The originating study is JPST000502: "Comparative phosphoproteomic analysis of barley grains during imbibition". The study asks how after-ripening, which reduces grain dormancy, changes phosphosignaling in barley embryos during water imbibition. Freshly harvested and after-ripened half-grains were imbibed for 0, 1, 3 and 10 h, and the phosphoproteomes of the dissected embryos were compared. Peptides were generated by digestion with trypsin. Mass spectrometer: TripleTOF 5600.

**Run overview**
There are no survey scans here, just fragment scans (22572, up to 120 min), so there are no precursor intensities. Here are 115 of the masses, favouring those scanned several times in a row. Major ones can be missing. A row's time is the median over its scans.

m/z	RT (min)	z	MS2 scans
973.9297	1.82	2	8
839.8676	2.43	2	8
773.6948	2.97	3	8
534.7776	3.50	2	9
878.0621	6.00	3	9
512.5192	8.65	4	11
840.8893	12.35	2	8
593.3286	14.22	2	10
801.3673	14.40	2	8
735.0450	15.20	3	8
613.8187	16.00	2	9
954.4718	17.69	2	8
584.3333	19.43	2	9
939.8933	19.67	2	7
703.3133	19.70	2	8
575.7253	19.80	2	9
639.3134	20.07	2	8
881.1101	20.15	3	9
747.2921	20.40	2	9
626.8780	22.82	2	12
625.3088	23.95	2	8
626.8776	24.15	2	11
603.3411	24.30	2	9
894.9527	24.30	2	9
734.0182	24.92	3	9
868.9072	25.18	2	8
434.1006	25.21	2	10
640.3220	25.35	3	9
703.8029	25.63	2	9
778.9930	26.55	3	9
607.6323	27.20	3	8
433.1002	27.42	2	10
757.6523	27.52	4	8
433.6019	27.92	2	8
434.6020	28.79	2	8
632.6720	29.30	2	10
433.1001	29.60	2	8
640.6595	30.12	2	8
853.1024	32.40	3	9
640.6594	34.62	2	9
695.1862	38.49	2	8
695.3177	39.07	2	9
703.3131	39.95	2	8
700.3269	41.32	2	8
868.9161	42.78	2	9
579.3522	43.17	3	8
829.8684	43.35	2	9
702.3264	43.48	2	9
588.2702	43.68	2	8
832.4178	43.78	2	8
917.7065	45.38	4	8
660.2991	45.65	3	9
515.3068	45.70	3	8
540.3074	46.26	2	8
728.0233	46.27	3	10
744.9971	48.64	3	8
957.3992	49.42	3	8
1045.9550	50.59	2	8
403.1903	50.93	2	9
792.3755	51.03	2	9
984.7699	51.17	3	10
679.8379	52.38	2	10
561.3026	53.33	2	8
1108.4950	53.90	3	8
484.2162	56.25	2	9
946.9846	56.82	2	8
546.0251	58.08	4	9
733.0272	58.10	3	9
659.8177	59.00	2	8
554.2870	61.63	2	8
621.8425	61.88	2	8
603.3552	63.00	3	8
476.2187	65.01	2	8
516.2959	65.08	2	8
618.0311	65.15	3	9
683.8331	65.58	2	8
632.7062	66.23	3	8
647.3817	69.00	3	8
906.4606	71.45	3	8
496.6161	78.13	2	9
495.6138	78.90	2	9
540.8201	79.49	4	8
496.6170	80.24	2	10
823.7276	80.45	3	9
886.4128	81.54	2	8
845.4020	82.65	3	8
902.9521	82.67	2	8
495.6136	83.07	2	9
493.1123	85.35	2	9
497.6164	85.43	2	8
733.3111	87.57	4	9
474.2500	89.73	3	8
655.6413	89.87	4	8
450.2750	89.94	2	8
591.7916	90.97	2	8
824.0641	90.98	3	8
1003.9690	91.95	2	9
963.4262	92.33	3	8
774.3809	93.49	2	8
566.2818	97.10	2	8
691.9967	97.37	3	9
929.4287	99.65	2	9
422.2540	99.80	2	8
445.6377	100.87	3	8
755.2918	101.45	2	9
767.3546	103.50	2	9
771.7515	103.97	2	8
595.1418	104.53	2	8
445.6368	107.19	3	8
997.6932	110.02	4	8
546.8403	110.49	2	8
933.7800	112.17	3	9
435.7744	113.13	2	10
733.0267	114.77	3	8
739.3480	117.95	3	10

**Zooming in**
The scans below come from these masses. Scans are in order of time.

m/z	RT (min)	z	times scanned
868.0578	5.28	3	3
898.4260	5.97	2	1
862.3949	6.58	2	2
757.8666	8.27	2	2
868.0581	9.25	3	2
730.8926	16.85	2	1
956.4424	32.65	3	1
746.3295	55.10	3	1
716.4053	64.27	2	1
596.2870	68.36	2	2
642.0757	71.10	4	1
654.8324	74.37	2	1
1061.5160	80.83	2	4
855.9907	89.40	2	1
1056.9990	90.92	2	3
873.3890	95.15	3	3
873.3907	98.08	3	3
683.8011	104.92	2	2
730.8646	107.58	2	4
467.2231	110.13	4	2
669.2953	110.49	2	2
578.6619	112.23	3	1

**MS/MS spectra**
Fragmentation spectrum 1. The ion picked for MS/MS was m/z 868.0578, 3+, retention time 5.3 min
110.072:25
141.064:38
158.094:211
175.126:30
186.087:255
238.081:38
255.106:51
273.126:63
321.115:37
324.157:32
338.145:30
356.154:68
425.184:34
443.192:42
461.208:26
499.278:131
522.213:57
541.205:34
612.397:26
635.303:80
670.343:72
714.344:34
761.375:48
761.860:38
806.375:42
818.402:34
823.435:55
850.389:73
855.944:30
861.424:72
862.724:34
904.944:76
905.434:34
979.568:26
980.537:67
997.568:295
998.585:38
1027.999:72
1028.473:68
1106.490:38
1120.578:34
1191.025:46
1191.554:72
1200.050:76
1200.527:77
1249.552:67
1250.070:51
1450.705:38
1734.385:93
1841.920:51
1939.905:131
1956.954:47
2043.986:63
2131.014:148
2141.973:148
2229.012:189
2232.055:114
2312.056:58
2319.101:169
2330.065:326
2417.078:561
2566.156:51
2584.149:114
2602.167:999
Assignment: NASTSSDMSSLASQGT[Phospho]PSNSAPLRR, low; or NASTSSDMSSLAS[Phospho]QGTPSNSAPLRR, very low
Labelled peaks under the best match:
- parent, 2602.167
- y23, 2417.078
- y22, 2330.065
- y9, 997.568
- b2, 186.087
- a2, 158.094
- y21, 2229.012
- y23-H3PO4, 2319.101
- y20, 2141.973
- y21-H3PO4, 2131.014
- y9++, 499.278
- y18, 1939.905
- y22-H3PO4, 2232.055
- y23-NH3++, 1200.527
- y17++, 904.944
- y23-H2O++, 1200.050
- y16++, 861.424
- b4-H2O, 356.154
- y9-NH3, 980.537
- b3, 273.126
- y20-H3PO4, 2043.986
- y22-H2O, 2312.056
- b3-H2O, 255.106
- y18-H3PO4, 1841.920
- y14++, 761.375
- y19-H3PO4, 1956.954
- b5-H2O, 443.192
- y21-NH3++, 1106.490
- y13, 1450.705
- y17-H3PO4++, 855.944
- y5, 612.397
- b5, 461.208

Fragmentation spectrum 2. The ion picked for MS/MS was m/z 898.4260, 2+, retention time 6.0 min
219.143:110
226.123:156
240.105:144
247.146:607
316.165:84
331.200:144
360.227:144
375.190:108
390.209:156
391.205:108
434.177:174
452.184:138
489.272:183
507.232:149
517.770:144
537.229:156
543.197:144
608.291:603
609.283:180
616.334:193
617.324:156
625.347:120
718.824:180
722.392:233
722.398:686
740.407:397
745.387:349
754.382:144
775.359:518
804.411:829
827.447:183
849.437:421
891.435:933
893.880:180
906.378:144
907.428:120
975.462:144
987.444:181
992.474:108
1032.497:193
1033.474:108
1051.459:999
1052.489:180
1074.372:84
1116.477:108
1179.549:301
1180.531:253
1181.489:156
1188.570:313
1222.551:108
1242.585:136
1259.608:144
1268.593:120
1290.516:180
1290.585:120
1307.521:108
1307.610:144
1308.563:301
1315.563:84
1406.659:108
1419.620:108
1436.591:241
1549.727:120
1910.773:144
Assignment: VFLQQ[Deamidated]QC[Carbamidomethyl]SPVAM[Oxidation]SQR, low; or VFLQQQ[Deamidated]C[Carbamidomethyl]SPVAM[Oxidation]SQR, low; or VFLQ[Deamidated]QQC[Carbamidomethyl]SPVAM[Oxidation]SQR, very low
Labelled peaks under the best match:
- y9, 1051.459
- y8, 891.435
- y7, 804.411
- b2, 247.146
- y5, 608.291
- y13++, 775.359
- y7-CH4SO, 740.407
- b6, 745.387
- b10, 1188.570
- y11, 1308.563
- y12++, 718.824
- y3, 390.209
- b5, 617.324
- b3, 360.227
- b11, 1259.608
- b11-NH3, 1242.585
- y13, 1549.727
- y9-H2O, 1033.474
- b12, 1406.659
- y12-NH3, 1419.620

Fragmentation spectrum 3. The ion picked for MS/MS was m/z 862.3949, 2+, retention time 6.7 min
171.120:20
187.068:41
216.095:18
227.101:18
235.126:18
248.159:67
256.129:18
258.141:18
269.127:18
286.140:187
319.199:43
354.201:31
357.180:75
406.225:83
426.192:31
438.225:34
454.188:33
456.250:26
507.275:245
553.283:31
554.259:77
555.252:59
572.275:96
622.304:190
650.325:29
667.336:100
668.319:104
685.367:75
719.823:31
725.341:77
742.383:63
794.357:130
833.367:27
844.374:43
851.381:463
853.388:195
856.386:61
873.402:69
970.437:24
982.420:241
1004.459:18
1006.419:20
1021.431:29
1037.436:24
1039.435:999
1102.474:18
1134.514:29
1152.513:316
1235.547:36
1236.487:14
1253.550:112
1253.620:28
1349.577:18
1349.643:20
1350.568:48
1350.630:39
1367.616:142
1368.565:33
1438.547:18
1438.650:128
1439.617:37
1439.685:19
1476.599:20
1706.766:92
Assignment: unidentified

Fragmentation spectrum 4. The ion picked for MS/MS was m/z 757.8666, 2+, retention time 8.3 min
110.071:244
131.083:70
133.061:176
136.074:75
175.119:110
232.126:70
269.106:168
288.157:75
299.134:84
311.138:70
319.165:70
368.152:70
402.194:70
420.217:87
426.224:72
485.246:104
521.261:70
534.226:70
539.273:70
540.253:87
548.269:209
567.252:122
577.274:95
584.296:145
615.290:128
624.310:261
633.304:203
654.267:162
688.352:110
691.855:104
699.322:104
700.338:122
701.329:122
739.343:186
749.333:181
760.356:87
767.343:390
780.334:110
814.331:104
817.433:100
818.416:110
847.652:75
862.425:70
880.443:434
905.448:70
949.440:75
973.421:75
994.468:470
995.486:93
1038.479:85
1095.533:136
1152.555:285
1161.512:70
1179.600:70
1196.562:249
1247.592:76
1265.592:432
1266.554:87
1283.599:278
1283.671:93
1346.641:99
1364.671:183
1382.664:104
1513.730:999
Assignment: HMGPGSSIINTTSVN, very high
Labelled peaks:
- b10, 994.468
- b9, 880.443
- b13-H2O, 1265.592
- b8, 767.343
- b13, 1283.599
- b12, 1196.562
- immonium H, 110.071
- b11++, 548.269
- b13-H2O++, 633.304
- b14-H2O, 1364.671
- b8-H2O, 749.333
- y1, 133.061
- b2, 269.106
- b7, 654.267
- b11, 1095.533
- b14, 1382.664
- b13-NH3, 1266.554
- y4, 420.217
- int GPGS, 299.134
- int SSI, 288.157
- y5, 521.261
- y2, 232.126
- y3, 319.165
- y4-H2O, 402.194
- b9-H2O, 862.425

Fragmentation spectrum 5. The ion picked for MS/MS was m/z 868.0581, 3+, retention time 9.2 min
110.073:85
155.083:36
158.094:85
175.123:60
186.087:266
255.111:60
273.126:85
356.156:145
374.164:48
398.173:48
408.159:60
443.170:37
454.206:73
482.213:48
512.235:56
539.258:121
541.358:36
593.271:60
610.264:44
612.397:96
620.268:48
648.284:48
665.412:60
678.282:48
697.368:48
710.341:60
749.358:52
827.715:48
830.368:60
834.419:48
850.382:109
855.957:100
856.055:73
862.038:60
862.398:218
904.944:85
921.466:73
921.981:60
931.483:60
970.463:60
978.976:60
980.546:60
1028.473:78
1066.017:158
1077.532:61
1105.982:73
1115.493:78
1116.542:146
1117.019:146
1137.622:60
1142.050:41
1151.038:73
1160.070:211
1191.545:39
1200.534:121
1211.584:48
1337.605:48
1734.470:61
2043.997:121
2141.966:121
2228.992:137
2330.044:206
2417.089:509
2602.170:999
Assignment: NASTSSDMSSLASQGTPSNS[Phospho]APLRR, low; or NASTSSDMSSLASQGTPS[Phospho]NSAPLRR, very low; or NASTSSDMSSLASQGT[Phospho]PSNSAPLRR, very low
Labelled peaks under the best match:
- parent, 2602.170
- y23, 2417.089
- b2, 186.087
- parent-NH3+++, 862.398
- y23-H3PO4++, 1160.070
- y22, 2330.044
- y21-H3PO4++, 1066.017
- y22-H3PO4++, 1116.542
- b4-H2O, 356.156
- y21, 2228.992
- y9++, 539.258
- y23-NH3++, 1200.534
- y20-H3PO4, 2043.997
- y20, 2141.966
- y17-H3PO4++, 855.957
- y5, 612.397
- a2, 158.094
- y17++, 904.944
- y18-H3PO4++, 921.466
- y21-H2O++, 1105.982
- y9, 1077.532
- b3-H2O, 255.111
- parent-H2O+++, 862.038
- y18++, 970.463
- y19-H3PO4++, 978.976
- y11-H3PO4, 1137.622
- b4, 374.164
- y4, 541.358

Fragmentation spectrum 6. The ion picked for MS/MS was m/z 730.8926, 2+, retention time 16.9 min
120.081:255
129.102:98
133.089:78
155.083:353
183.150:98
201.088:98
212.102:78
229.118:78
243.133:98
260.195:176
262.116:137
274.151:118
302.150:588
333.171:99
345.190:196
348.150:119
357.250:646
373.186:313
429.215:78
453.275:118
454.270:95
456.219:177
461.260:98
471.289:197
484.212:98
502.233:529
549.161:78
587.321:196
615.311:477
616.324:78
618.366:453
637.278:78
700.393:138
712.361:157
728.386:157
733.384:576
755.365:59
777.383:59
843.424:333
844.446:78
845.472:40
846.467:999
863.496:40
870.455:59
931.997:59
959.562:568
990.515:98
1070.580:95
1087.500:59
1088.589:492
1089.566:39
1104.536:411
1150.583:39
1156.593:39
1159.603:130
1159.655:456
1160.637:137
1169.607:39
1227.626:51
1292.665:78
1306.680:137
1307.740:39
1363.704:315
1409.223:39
Assignment: PGFAELIDFNPIK, very high
Labelled peaks:
- y7, 846.467
- y3, 357.250
- b3, 302.150
- y6, 733.384
- y8, 959.562
- b5, 502.233
- y9, 1088.589
- b6, 615.311
- y10, 1159.655
- y5, 618.366
- b10, 1104.536
- b2, 155.083
- b8, 843.424
- y12, 1363.704
- b4, 373.186
- immonium F, 120.081
- y4, 471.289
- a4, 345.190
- a6, 587.321
- y2, 260.195
- b7, 728.386
- y11, 1306.680
- int FN, 262.116
- a3, 274.151
- y1-H2O, 129.102
- int AE, 201.088
- int EL, 243.133
- b5-H2O, 484.212
- y9-H2O, 1070.580
- y4-NH3, 454.270
- int NP, 212.102
- int ID, 229.118
- b10-NH3, 1087.500

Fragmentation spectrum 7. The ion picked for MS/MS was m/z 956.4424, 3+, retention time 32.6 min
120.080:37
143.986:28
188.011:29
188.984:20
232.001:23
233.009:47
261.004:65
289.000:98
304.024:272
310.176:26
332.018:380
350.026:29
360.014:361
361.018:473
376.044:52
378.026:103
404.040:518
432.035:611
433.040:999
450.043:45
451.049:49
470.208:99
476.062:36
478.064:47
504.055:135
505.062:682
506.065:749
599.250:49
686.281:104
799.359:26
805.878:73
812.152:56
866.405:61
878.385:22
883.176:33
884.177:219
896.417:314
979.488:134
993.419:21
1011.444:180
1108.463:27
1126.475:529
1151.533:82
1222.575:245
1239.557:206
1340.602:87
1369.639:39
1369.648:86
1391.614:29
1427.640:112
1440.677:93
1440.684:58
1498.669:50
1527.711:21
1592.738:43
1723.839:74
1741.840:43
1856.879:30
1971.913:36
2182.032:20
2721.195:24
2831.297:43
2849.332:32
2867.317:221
Assignment: DINDASHLIGDAFASTLDDPLSEC[Carbamidomethyl]YK, very high
Labelled peaks:
- y9, 1126.475
- y7, 896.417
- b12, 1222.575
- parent, 2867.317
- y10, 1239.557
- y8, 1011.444
- b9, 979.488
- y12, 1427.640
- y5, 686.281
- y3, 470.208
- b14, 1440.677
- y11, 1340.602
- b11, 1151.533
- b17-H2O, 1723.839
- b16-H2O++, 805.878
- b8, 866.405
- y13, 1498.669
- y4, 599.250
- b17, 1741.840
- b13, 1369.639
- immonium F, 120.080
- b19, 1971.913
- b18, 1856.879
- y9-H2O, 1108.463
- y2, 310.176
- y6, 799.359
- b25, 2721.195
- b15, 1527.711
- b21, 2182.032

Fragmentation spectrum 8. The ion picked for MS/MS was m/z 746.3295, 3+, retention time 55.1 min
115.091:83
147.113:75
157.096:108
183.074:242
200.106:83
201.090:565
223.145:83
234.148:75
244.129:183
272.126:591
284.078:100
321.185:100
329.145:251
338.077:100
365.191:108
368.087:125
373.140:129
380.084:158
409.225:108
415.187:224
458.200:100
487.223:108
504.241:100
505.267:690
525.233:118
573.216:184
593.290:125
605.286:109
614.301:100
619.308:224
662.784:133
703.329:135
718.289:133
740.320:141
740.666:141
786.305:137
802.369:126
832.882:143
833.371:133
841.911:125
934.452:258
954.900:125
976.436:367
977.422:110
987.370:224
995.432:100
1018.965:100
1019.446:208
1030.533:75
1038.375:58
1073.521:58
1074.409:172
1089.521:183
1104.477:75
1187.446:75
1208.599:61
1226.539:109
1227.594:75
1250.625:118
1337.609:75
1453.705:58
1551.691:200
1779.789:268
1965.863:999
Assignment: [Acetyl]-SAAGEDIVQHLSSNS[Phospho]NPSSSK, very high
Labelled peaks:
- y18, 1965.863
- y5, 505.267
- b3, 272.126
- b2, 201.090
- y10-H3PO4, 976.436
- y16, 1779.789
- y18-H3PO4++, 934.452
- b4, 329.145
- b2-H2O, 183.074
- int GEDI, 415.187
- y6, 619.308
- y9, 987.370
- y14, 1551.691
- b6, 573.216
- a3, 244.129
- y11-H3PO4, 1089.521
- y10, 1074.409
- y15++, 832.882
- parent-H2O+++, 740.320
- parent-NH3+++, 740.666
- y7, 786.305
- y12++, 662.784
- y13-NH3++, 718.289
- y8-H3PO4, 802.369
- b12, 1250.625
- y19++, 1018.965
- int AAG, 200.106
- y1, 147.113
- y2, 234.148
- b13, 1337.609
- y14-H3PO4, 1453.705

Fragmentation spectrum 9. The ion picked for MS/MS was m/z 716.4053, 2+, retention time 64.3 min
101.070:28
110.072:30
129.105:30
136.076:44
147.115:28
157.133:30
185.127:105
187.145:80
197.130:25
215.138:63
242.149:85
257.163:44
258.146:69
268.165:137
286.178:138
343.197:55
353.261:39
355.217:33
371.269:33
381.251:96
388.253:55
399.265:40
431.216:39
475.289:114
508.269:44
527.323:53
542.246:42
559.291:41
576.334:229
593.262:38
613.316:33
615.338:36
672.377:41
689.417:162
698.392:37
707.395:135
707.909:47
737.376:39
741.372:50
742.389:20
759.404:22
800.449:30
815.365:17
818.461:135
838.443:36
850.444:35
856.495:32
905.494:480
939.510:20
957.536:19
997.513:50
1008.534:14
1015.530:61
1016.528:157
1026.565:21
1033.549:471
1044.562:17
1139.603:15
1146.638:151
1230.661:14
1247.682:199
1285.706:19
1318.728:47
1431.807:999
Assignment: IATLQSEITSLQK, very high
Labelled peaks:
- parent, 1431.807
- y8, 905.494
- y9, 1033.549
- y5, 576.334
- y11, 1247.682
- y6, 689.417
- y9-NH3, 1016.528
- y10, 1146.638
- b3, 286.178
- b3-H2O, 268.165
- parent-H2O++, 707.395
- y7, 818.461
- y4, 475.289
- b2, 185.127
- b4-H2O, 381.251
- int LQ, 242.149
- int TL-CO, 187.145
- y2-NH3, 258.146
- int TL, 215.138
- y9-H2O, 1015.530
- int TLQ, 343.197
- y3, 388.253
- b5, 527.323
- y12, 1318.728
- y9-H2O++, 508.269
- y2-H2O, 257.163
- b4, 399.265
- int SEIT, 431.216
- y11-H2O++, 615.338
- a4, 371.269
- a2, 157.133
- y7-H2O, 800.449
- immonium Q, 101.070
- y1, 147.115
- int TL-H2O, 197.130
- b10-H2O, 1026.565
- b9-H2O, 939.510
- b9, 957.536
- b12, 1285.706
- b10, 1044.562
- y11-NH3, 1230.661

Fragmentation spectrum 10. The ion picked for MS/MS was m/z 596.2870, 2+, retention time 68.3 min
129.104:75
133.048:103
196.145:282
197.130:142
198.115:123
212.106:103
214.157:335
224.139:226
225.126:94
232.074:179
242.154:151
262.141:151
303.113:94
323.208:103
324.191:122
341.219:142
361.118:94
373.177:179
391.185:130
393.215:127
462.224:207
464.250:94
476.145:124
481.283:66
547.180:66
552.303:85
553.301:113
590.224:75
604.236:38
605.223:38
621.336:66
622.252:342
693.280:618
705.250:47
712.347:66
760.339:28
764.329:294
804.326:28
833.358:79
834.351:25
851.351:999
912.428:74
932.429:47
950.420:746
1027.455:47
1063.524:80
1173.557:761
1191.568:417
Assignment: QLVSAAC[Carbamidomethyl]AEDK, very high
Labelled peaks:
- y8, 851.351
- y9, 950.420
- y6, 693.280
- parent, 1191.568
- y5, 622.252
- a2, 214.157
- y7, 764.329
- b2-H2O, 224.139
- y4, 462.224
- y3-H2O, 373.177
- int AC[Carbamidomethyl], 232.074
- y2, 262.141
- b2, 242.154
- b3, 341.219
- y3, 391.185
- int C[Carbamidomethyl]AED, 476.145
- b3-NH3, 324.191
- b6-NH3, 553.301
- b3-H2O, 323.208
- b2-NH3, 225.126
- y5-NH3++, 303.113
- int C[Carbamidomethyl]AE, 361.118
- y10, 1063.524
- y8-H2O, 833.358
- y1-H2O, 129.104
- b9-H2O, 912.428
- b5-H2O, 481.283
- b7-H2O, 712.347
- y9-H2O, 932.429
- b10-H2O, 1027.455
- y5-H2O, 604.236
- y5-NH3, 605.223
- y8-NH3, 834.351

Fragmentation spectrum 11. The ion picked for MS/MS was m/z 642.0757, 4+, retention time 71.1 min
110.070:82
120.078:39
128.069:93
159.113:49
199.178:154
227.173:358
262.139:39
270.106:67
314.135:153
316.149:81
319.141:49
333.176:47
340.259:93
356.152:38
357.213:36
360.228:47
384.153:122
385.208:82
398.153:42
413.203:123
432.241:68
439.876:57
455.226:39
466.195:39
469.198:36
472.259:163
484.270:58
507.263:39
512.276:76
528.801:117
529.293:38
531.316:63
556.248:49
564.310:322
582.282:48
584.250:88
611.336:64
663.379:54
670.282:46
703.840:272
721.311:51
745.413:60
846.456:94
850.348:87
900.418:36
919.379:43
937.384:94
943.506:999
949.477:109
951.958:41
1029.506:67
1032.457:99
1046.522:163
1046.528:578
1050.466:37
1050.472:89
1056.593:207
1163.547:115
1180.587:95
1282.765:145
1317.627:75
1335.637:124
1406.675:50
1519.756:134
Assignment: no confident match
Several fragments fit a peptide of similar m/z: LLLPTDVVVADK, charge 2, m/z 641.89; its peaks: b2 227.173, y2 262.139, y3 333.176, b3 340.259, y5 531.316, y7 745.413, y8 846.456, y9 943.506, y10 1056.593

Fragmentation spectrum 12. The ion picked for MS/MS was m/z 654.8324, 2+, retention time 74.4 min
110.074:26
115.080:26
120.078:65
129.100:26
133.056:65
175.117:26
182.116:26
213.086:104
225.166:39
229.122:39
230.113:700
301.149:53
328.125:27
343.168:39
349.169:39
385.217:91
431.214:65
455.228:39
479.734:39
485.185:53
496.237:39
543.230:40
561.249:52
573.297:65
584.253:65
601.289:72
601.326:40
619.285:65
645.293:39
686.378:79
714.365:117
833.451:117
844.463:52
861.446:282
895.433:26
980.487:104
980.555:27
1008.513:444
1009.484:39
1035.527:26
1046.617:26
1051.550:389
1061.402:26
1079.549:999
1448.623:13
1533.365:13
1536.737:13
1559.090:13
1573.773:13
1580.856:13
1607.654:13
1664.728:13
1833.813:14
Assignment: RLDSEIFFAPN, moderate; or RIDSEIFFAPN, very low
Labelled peaks under the best match:
- b9, 1079.549
- y2, 230.113
- b8, 1008.513
- a9, 1051.550
- b7, 861.446
- b6, 714.365
- a7, 833.451
- y2-NH3, 213.086
- b3, 385.217
- a6, 686.378
- b5, 601.289
- a5, 573.297
- immonium F, 120.078
- y3, 301.149
- b4-NH3, 455.228

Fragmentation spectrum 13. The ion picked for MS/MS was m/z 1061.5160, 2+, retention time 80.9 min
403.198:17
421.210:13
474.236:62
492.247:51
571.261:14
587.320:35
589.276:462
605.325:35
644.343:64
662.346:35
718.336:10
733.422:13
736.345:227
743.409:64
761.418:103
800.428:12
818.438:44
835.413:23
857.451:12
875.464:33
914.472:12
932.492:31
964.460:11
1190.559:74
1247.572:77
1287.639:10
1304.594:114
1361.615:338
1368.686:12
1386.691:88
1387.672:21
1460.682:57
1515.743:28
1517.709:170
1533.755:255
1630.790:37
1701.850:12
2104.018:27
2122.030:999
Assignment: SVYAALGVGGGPEEVFPGC[Carbamidomethyl]QK, very high
Labelled peaks:
- parent, 2122.030
- y5, 589.276
- y13, 1361.615
- b16, 1533.755
- y6, 736.345
- y15, 1517.709
- y12, 1304.594
- b8, 761.418
- b15, 1386.691
- y11, 1247.572
- y10, 1190.559
- b7-H2O, 644.343
- b8-H2O, 743.409
- b5-H2O, 474.236
- y14, 1460.682
- b5, 492.247
- b9, 818.438
- b17, 1630.790
- b7, 662.346
- b6-H2O, 587.320
- b6, 605.325
- b10, 875.464
- b11, 932.492
- b16-H2O, 1515.743
- y7, 835.413
- b4-H2O, 403.198
- a8, 733.422
- b4, 421.210
- b9-H2O, 800.428
- b15-H2O, 1368.686
- b11-H2O, 914.472
- b10-H2O, 857.451
- y17, 1701.850
- y8, 964.460
- b14, 1287.639

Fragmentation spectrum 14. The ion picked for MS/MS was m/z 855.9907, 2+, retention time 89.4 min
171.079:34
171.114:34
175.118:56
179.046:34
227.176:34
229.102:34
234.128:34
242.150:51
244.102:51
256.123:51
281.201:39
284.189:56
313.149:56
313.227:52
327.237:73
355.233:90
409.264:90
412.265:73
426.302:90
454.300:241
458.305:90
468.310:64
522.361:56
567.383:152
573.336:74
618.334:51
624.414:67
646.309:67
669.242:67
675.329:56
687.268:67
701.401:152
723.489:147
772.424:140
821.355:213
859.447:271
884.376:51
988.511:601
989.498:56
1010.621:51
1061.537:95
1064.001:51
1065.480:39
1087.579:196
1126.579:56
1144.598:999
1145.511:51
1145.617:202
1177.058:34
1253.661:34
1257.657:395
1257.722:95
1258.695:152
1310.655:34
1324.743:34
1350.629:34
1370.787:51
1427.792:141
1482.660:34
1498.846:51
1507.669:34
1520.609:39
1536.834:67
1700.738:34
Assignment: LVAGLLGVESAQDAVIR, very high
Labelled peaks:
- y11, 1144.598
- y9, 988.511
- y12, 1257.657
- y8, 859.447
- b5, 454.300
- y10, 1087.579
- y6, 701.401
- b6, 567.383
- b8, 723.489
- y14, 1427.792
- y7, 772.424
- y4, 458.305
- int AGLL, 355.233
- y5, 573.336
- b7, 624.414
- b16, 1536.834
- y1, 175.118
- y11-H2O, 1126.579
- int AGL, 242.150
- y13, 1370.787
- y15, 1498.846
- int VA, 171.114
- int LL, 227.176
- b13, 1253.661

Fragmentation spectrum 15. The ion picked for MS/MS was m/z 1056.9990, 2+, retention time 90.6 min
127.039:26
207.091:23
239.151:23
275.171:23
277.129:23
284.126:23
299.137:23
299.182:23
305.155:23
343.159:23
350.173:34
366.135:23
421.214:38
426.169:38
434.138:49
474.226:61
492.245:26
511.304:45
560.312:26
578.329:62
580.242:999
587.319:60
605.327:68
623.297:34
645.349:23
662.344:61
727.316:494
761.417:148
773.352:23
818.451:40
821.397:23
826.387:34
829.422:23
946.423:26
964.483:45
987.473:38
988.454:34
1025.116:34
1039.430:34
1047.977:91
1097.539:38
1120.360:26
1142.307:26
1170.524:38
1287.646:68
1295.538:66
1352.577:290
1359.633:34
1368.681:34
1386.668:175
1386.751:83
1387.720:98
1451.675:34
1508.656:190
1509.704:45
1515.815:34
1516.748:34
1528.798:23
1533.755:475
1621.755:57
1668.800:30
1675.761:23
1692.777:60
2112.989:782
Against scan 13, the neutral mass is about 9.03 Da lighter. Recurring here: scan 13's b5, b6, b7, b8, b9, b14, b15 and b16. Moved by the same mass: that scan's y5 to 580.242, y6 to 727.316, y7 to 826.387, y12 to 1295.538, y13 to 1352.577.
Assignment: SVYAALGVGGGPEEVFPGC[Trioxidation]QK, high
Labelled peaks:
- y5, 580.242
- parent, 2112.989
- y6, 727.316
- b16, 1533.755
- y13, 1352.577
- y15, 1508.656
- b15, 1386.668
- b8, 761.417
- parent-H2O++, 1047.977
- b14, 1287.646
- b6, 605.327
- y12, 1295.538
- b7, 662.344
- b5-H2O, 474.226
- b6-H2O, 587.319
- y17, 1692.777
- y16, 1621.755
- int PGC[Trioxidation]Q, 434.138
- b9, 818.451
- b4, 421.214
- y3, 426.169
- b3, 350.173
- y7, 826.387
- b15-H2O, 1368.681
- y14, 1451.675
- b5, 492.245
- y2, 275.171
- int GPE, 284.126
- y17-NH3, 1675.761

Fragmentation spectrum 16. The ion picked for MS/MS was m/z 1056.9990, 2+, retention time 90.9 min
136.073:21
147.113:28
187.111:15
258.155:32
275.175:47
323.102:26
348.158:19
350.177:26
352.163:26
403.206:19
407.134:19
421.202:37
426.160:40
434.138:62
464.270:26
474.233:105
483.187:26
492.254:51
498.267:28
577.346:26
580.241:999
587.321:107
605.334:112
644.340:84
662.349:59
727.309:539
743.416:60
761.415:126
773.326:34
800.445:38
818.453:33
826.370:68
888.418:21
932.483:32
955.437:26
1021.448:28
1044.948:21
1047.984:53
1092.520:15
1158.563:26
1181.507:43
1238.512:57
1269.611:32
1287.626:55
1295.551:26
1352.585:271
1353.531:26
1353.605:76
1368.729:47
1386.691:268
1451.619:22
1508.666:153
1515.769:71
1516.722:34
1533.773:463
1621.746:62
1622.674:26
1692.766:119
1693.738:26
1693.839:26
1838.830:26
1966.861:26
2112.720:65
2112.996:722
Same precursor as scan 15 and at about the same time. Recurring here: that scan's y5, y6, y7, y12, y13, y15, y16 and y17.
Assignment: SVYAALGVGGGPEEVFPGC[Trioxidation]QK, high
Labelled peaks:
- y5, 580.241
- parent, 2112.996
- y6, 727.309
- b16, 1533.773
- y13, 1352.585
- b15, 1386.691
- y15, 1508.666
- b8, 761.415
- y17, 1692.766
- b6, 605.334
- b6-H2O, 587.321
- b5-H2O, 474.233
- b7-H2O, 644.340
- b16-H2O, 1515.769
- y7, 826.370
- y16, 1621.746
- b8-H2O, 743.416
- b7, 662.349
- y11, 1238.512
- b14, 1287.626
- parent-H2O++, 1047.984
- b5, 492.254
- y2, 275.175
- y10, 1181.507
- y3, 426.160
- b9-H2O, 800.445
- b4, 421.202
- b9, 818.453
- b11, 932.483
- b14-H2O, 1269.611
- y1, 147.113
- y4, 483.187
- b3, 350.177
- y8, 955.437
- b13, 1158.563
- y12, 1295.551
- b19, 1838.830
- b20, 1966.861
- y14, 1451.619
- b4-H2O, 403.206
- b2, 187.111

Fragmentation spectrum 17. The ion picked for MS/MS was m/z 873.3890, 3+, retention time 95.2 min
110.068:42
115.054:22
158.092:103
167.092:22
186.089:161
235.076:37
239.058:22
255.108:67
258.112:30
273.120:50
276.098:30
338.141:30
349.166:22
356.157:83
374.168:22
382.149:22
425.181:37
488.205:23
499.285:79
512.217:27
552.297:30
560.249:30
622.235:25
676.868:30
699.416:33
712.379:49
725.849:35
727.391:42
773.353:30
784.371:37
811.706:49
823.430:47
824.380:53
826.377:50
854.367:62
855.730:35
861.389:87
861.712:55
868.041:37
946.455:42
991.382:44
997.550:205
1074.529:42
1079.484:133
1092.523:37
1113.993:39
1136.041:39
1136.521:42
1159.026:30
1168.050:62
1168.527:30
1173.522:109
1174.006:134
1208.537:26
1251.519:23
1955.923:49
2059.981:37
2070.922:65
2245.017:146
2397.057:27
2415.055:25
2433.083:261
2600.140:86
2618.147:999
Assignment: NASTSSDM[Oxidation]SSLASQGT[Phospho]PSNSAPLRR, low; or NASTSSDM[Oxidation]SSLAS[Phospho]QGTPSNSAPLRR, very low
Labelled peaks under the best match:
- parent, 2618.147
- y23, 2433.083
- y9, 997.550
- b2, 186.089
- y21, 2245.017
- y20++, 1079.484
- y22++, 1173.522
- a2, 158.092
- b4-H2O, 356.157
- y9++, 499.285
- b3-H2O, 255.108
- y19, 2070.922
- y23-H3PO4++, 1168.050
- b3, 273.120
- y14-H3PO4++, 712.379
- y18, 1955.923
- y21-H2O++, 1113.993
- int M[Oxidation]S, 235.076
- y20-H3PO4, 2059.981
- y13++, 725.849
- y6, 699.416
- y13-H3PO4++, 676.868
- y23-NH3++, 1208.537
- y23-H2O, 2415.055
- b4, 374.168

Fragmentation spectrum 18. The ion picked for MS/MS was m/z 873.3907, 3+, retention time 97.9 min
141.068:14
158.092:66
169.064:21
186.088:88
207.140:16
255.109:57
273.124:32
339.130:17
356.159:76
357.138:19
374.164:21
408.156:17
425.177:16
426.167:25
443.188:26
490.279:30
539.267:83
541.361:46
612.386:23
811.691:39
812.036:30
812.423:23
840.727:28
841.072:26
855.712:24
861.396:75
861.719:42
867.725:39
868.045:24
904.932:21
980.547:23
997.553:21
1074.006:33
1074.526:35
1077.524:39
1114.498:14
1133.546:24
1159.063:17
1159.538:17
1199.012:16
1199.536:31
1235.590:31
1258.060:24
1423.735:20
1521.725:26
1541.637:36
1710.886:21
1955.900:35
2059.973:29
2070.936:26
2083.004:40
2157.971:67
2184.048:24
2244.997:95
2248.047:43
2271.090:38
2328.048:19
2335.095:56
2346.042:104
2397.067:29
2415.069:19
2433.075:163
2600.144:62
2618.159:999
Assignment: NASTSSDM[Oxidation]SSLASQGTPS[Phospho]NSAPLRR, moderate; or NASTSSDM[Oxidation]SSLASQGTPSNS[Phospho]APLRR, very low
Labelled peaks under the best match:
- parent, 2618.159
- y23, 2433.075
- y22, 2346.042
- y21, 2244.997
- b2, 186.088
- y9++, 539.267
- b4-H2O, 356.159
- y20, 2157.971
- a2, 158.092
- b3-H2O, 255.109
- y23-H3PO4, 2335.095
- y4, 541.361
- y22-H3PO4, 2248.047
- parent-NH3+++, 867.725
- y23+++, 811.691
- y9, 1077.524
- b16, 1541.637
- y18, 1955.900
- y21-H3PO4++, 1074.006
- b3, 273.124
- y11, 1235.590
- y9-H3PO4++, 490.279
- y20-H3PO4, 2059.973
- parent-H3PO4+++, 840.727
- y14, 1521.725
- b5-H2O, 443.188
- y19, 2070.936
- y5, 612.386
- y16-H3PO4++, 812.423
- y17++, 904.932
- b2-NH3, 169.064
- b4, 374.164
- y17-H3PO4, 1710.886
- y14-H3PO4, 1423.735
- y23-H2O, 2415.069
- b4-NH3, 357.138
- y22-H2O, 2328.048
- y21-NH3++, 1114.498

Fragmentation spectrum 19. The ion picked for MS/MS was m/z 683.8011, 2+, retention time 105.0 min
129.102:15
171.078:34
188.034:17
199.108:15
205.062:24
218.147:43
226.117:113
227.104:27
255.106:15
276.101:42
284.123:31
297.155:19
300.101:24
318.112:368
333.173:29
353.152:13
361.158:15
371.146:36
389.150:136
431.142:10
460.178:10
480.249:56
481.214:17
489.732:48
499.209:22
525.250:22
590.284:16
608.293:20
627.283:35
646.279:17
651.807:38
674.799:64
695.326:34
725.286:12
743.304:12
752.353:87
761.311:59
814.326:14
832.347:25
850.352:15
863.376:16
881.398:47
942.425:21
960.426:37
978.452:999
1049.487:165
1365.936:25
Assignment: [Acetyl]-AGM[Oxidation]APEGSQFDAK, very high
Labelled peaks:
- y9, 978.452
- b3, 318.112
- y10, 1049.487
- b4, 389.150
- y7, 752.353
- parent-H2O++, 674.799
- y4, 480.249
- y9++, 489.732
- y8, 881.398
- y2, 218.147
- int GM[Oxidation]A, 276.101
- y9-H2O, 960.426
- y12++, 627.283
- y6, 695.326
- b2, 171.078
- int PEG, 284.123
- y3, 333.173
- int PE, 227.104
- int GM[Oxidation], 205.062
- b3-H2O, 300.101
- y10++, 525.250
- y5, 608.293
- y9-NH3++, 481.214
- int PEGSQF, 646.279
- y8-H2O, 863.376
- y5-H2O, 590.284
- int PE-CO, 199.108
- y1-H2O, 129.102

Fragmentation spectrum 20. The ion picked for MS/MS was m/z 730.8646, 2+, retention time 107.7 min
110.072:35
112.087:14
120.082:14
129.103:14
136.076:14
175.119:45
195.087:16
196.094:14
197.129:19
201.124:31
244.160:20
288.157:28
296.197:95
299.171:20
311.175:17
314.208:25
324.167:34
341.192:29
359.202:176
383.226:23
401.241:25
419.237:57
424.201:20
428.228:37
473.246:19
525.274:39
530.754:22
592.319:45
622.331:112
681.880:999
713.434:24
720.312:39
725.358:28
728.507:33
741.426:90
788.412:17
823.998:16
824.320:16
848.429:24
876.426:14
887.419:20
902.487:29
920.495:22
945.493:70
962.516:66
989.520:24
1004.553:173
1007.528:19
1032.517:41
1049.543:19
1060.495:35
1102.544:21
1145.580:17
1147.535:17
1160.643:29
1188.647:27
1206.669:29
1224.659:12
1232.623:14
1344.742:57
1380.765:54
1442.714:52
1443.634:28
Assignment: LSLSPSRPPS[Phospho]PSR, very high
Labelled peaks:
- parent-H3PO4++, 681.880
- y3, 359.202
- b10-H3PO4, 1004.553
- y6-H3PO4, 622.331
- b3-H2O, 296.197
- b7, 741.426
- y9-H3PO4, 962.516
- y1, 175.119
- y5-H3PO4, 525.274
- y6, 720.312
- y4-H3PO4, 428.228
- y9, 1060.495
- b2, 201.124
- y3-H2O, 341.192
- int SLS, 288.157
- b12-H3PO4, 1188.647
- b4, 401.241
- b3, 314.208
- a7, 713.434
- b4-H2O, 383.226
- y9++, 530.754
- b10, 1102.544
- y10-H3PO4, 1049.543
- y10, 1147.535
- y7, 876.426
- immonium R-NH3, 112.087

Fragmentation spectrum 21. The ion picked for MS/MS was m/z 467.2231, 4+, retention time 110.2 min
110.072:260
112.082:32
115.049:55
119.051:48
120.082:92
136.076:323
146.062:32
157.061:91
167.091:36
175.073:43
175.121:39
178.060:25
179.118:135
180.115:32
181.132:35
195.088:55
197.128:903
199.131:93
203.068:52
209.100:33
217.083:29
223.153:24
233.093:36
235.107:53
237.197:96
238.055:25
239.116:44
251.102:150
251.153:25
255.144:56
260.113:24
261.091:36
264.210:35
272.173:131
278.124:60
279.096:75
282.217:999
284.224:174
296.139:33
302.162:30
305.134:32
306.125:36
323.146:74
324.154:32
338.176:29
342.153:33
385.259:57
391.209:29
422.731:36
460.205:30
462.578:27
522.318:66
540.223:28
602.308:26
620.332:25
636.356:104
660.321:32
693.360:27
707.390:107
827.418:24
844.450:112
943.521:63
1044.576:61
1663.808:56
Assignment: SDYDFGHTVHANHLPR, very high
Labelled peaks:
- immonium Y, 136.076
- immonium H, 110.072
- y2, 272.173
- y7, 844.450
- y6, 707.390
- y5, 636.356
- immonium F, 120.082
- int HAN, 323.146
- y4, 522.318
- y8, 943.521
- y9, 1044.576
- y3, 385.259
- y2-NH3, 255.144
- y14, 1663.808
- b2, 203.068
- a2, 175.073
- y1, 175.121
- y7++, 422.731
- int HANH, 460.205
- y12++, 693.360
- y12+++, 462.578
- y7-NH3, 827.418

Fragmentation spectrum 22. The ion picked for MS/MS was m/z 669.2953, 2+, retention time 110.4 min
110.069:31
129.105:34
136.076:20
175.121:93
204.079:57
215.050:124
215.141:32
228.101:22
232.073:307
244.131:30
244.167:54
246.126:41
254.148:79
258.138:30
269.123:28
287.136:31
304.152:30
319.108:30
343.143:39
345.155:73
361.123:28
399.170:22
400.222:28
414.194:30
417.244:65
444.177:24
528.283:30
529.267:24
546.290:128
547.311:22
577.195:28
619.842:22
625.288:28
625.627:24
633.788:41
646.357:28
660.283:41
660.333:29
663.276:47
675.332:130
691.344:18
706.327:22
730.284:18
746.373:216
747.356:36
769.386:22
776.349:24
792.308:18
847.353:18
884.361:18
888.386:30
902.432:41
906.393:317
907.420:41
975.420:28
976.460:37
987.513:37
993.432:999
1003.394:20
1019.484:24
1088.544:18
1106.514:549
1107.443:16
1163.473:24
Assignment: AC[Carbamidomethyl]ISC[Carbamidomethyl]AEELER, very high
Labelled peaks:
- y8, 993.432
- y9, 1106.514
- y7, 906.393
- b2, 232.073
- y6, 746.373
- y5, 675.332
- y4, 546.290
- y1, 175.121
- b3, 345.155
- y3, 417.244
- a2, 204.079
- parent-H2O++, 660.283
- y10++, 633.788
- y2-NH3, 287.136
- y7-H2O, 888.386
- int SC[Carbamidomethyl]A, 319.108
- y4-H2O, 528.283
- y3-NH3, 400.222
- y8-H2O, 975.420
- y4-NH3, 529.267
- b10, 1163.473
- b7, 792.308

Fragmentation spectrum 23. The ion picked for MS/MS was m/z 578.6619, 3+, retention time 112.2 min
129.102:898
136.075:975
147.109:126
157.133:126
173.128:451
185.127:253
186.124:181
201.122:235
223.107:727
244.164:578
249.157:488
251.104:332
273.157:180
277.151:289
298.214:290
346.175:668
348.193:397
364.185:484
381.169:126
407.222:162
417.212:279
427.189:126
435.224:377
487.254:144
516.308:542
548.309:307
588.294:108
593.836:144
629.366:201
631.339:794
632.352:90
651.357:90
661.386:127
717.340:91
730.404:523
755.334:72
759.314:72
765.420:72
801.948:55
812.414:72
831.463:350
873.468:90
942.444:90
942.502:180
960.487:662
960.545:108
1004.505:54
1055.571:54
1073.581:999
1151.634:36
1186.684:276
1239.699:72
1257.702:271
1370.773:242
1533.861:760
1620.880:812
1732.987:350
Assignment: ISYLALLETVDSGKPK, very high
Labelled peaks:
- y10, 1073.581
- immonium Y, 136.075
- y1-H2O, 129.102
- y15, 1620.880
- y6, 631.339
- y14, 1533.861
- int SY-CO, 223.107
- b3-H2O, 346.175
- y9, 960.487
- y2, 244.164
- y5, 516.308
- y7, 730.404
- int YL-CO, 249.157
- b3, 364.185
- a2, 173.128
- int YLA, 348.193
- int SYLA, 435.224
- y8, 831.463
- int SY, 251.104
- b5, 548.309
- int LAL, 298.214
- int YL, 277.151
- y11, 1186.684
- y12, 1257.702
- int LA, 185.127
- y13, 1370.773
- b2, 201.122
- y12++, 629.366
- int GK, 186.124
- int SGK, 273.157
- y9-H2O, 942.502
- y8-H2O++, 407.222
- y11++, 593.836
- b6, 661.386
- int LA-CO, 157.133
- y12-H2O, 1239.699
- y15-H2O++, 801.948
- y10-H2O, 1055.571

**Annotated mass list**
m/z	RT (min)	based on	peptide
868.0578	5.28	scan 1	NASTSSDMSSLASQGT[Phospho]PSNSAPLRR (site uncertain)
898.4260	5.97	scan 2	VFLQQ[Deamidated]QC[Carbamidomethyl]SPVAM[Oxidation]SQR (site uncertain)
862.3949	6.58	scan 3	unknown
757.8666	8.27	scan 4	HMGPGSSIINTTSVN
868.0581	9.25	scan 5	NASTSSDMSSLASQGTPSNS[Phospho]APLRR (site uncertain)
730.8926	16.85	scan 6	PGFAELIDFNPIK
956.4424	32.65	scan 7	DINDASHLIGDAFASTLDDPLSEC[Carbamidomethyl]YK
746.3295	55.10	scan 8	[Acetyl]-SAAGEDIVQHLSSNS[Phospho]NPSSSK
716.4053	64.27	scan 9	IATLQSEITSLQK
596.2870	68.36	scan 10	QLVSAAC[Carbamidomethyl]AEDK
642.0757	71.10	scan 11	unknown
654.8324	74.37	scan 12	RLDSEIFFAPN (I or L uncertain)
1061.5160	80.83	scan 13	SVYAALGVGGGPEEVFPGC[Carbamidomethyl]QK
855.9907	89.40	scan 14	LVAGLLGVESAQDAVIR
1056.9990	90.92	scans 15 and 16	SVYAALGVGGGPEEVFPGC[Trioxidation]QK
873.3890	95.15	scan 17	NASTSSDM[Oxidation]SSLASQGT[Phospho]PSNSAPLRR (site uncertain)
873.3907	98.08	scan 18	NASTSSDM[Oxidation]SSLASQGTPS[Phospho]NSAPLRR (site uncertain)
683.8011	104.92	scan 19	[Acetyl]-AGM[Oxidation]APEGSQFDAK
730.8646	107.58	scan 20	LSLSPSRPPS[Phospho]PSR
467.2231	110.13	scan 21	SDYDFGHTVHANHLPR
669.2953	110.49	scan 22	AC[Carbamidomethyl]ISC[Carbamidomethyl]AEELER
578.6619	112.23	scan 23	ISYLALLETVDSGKPK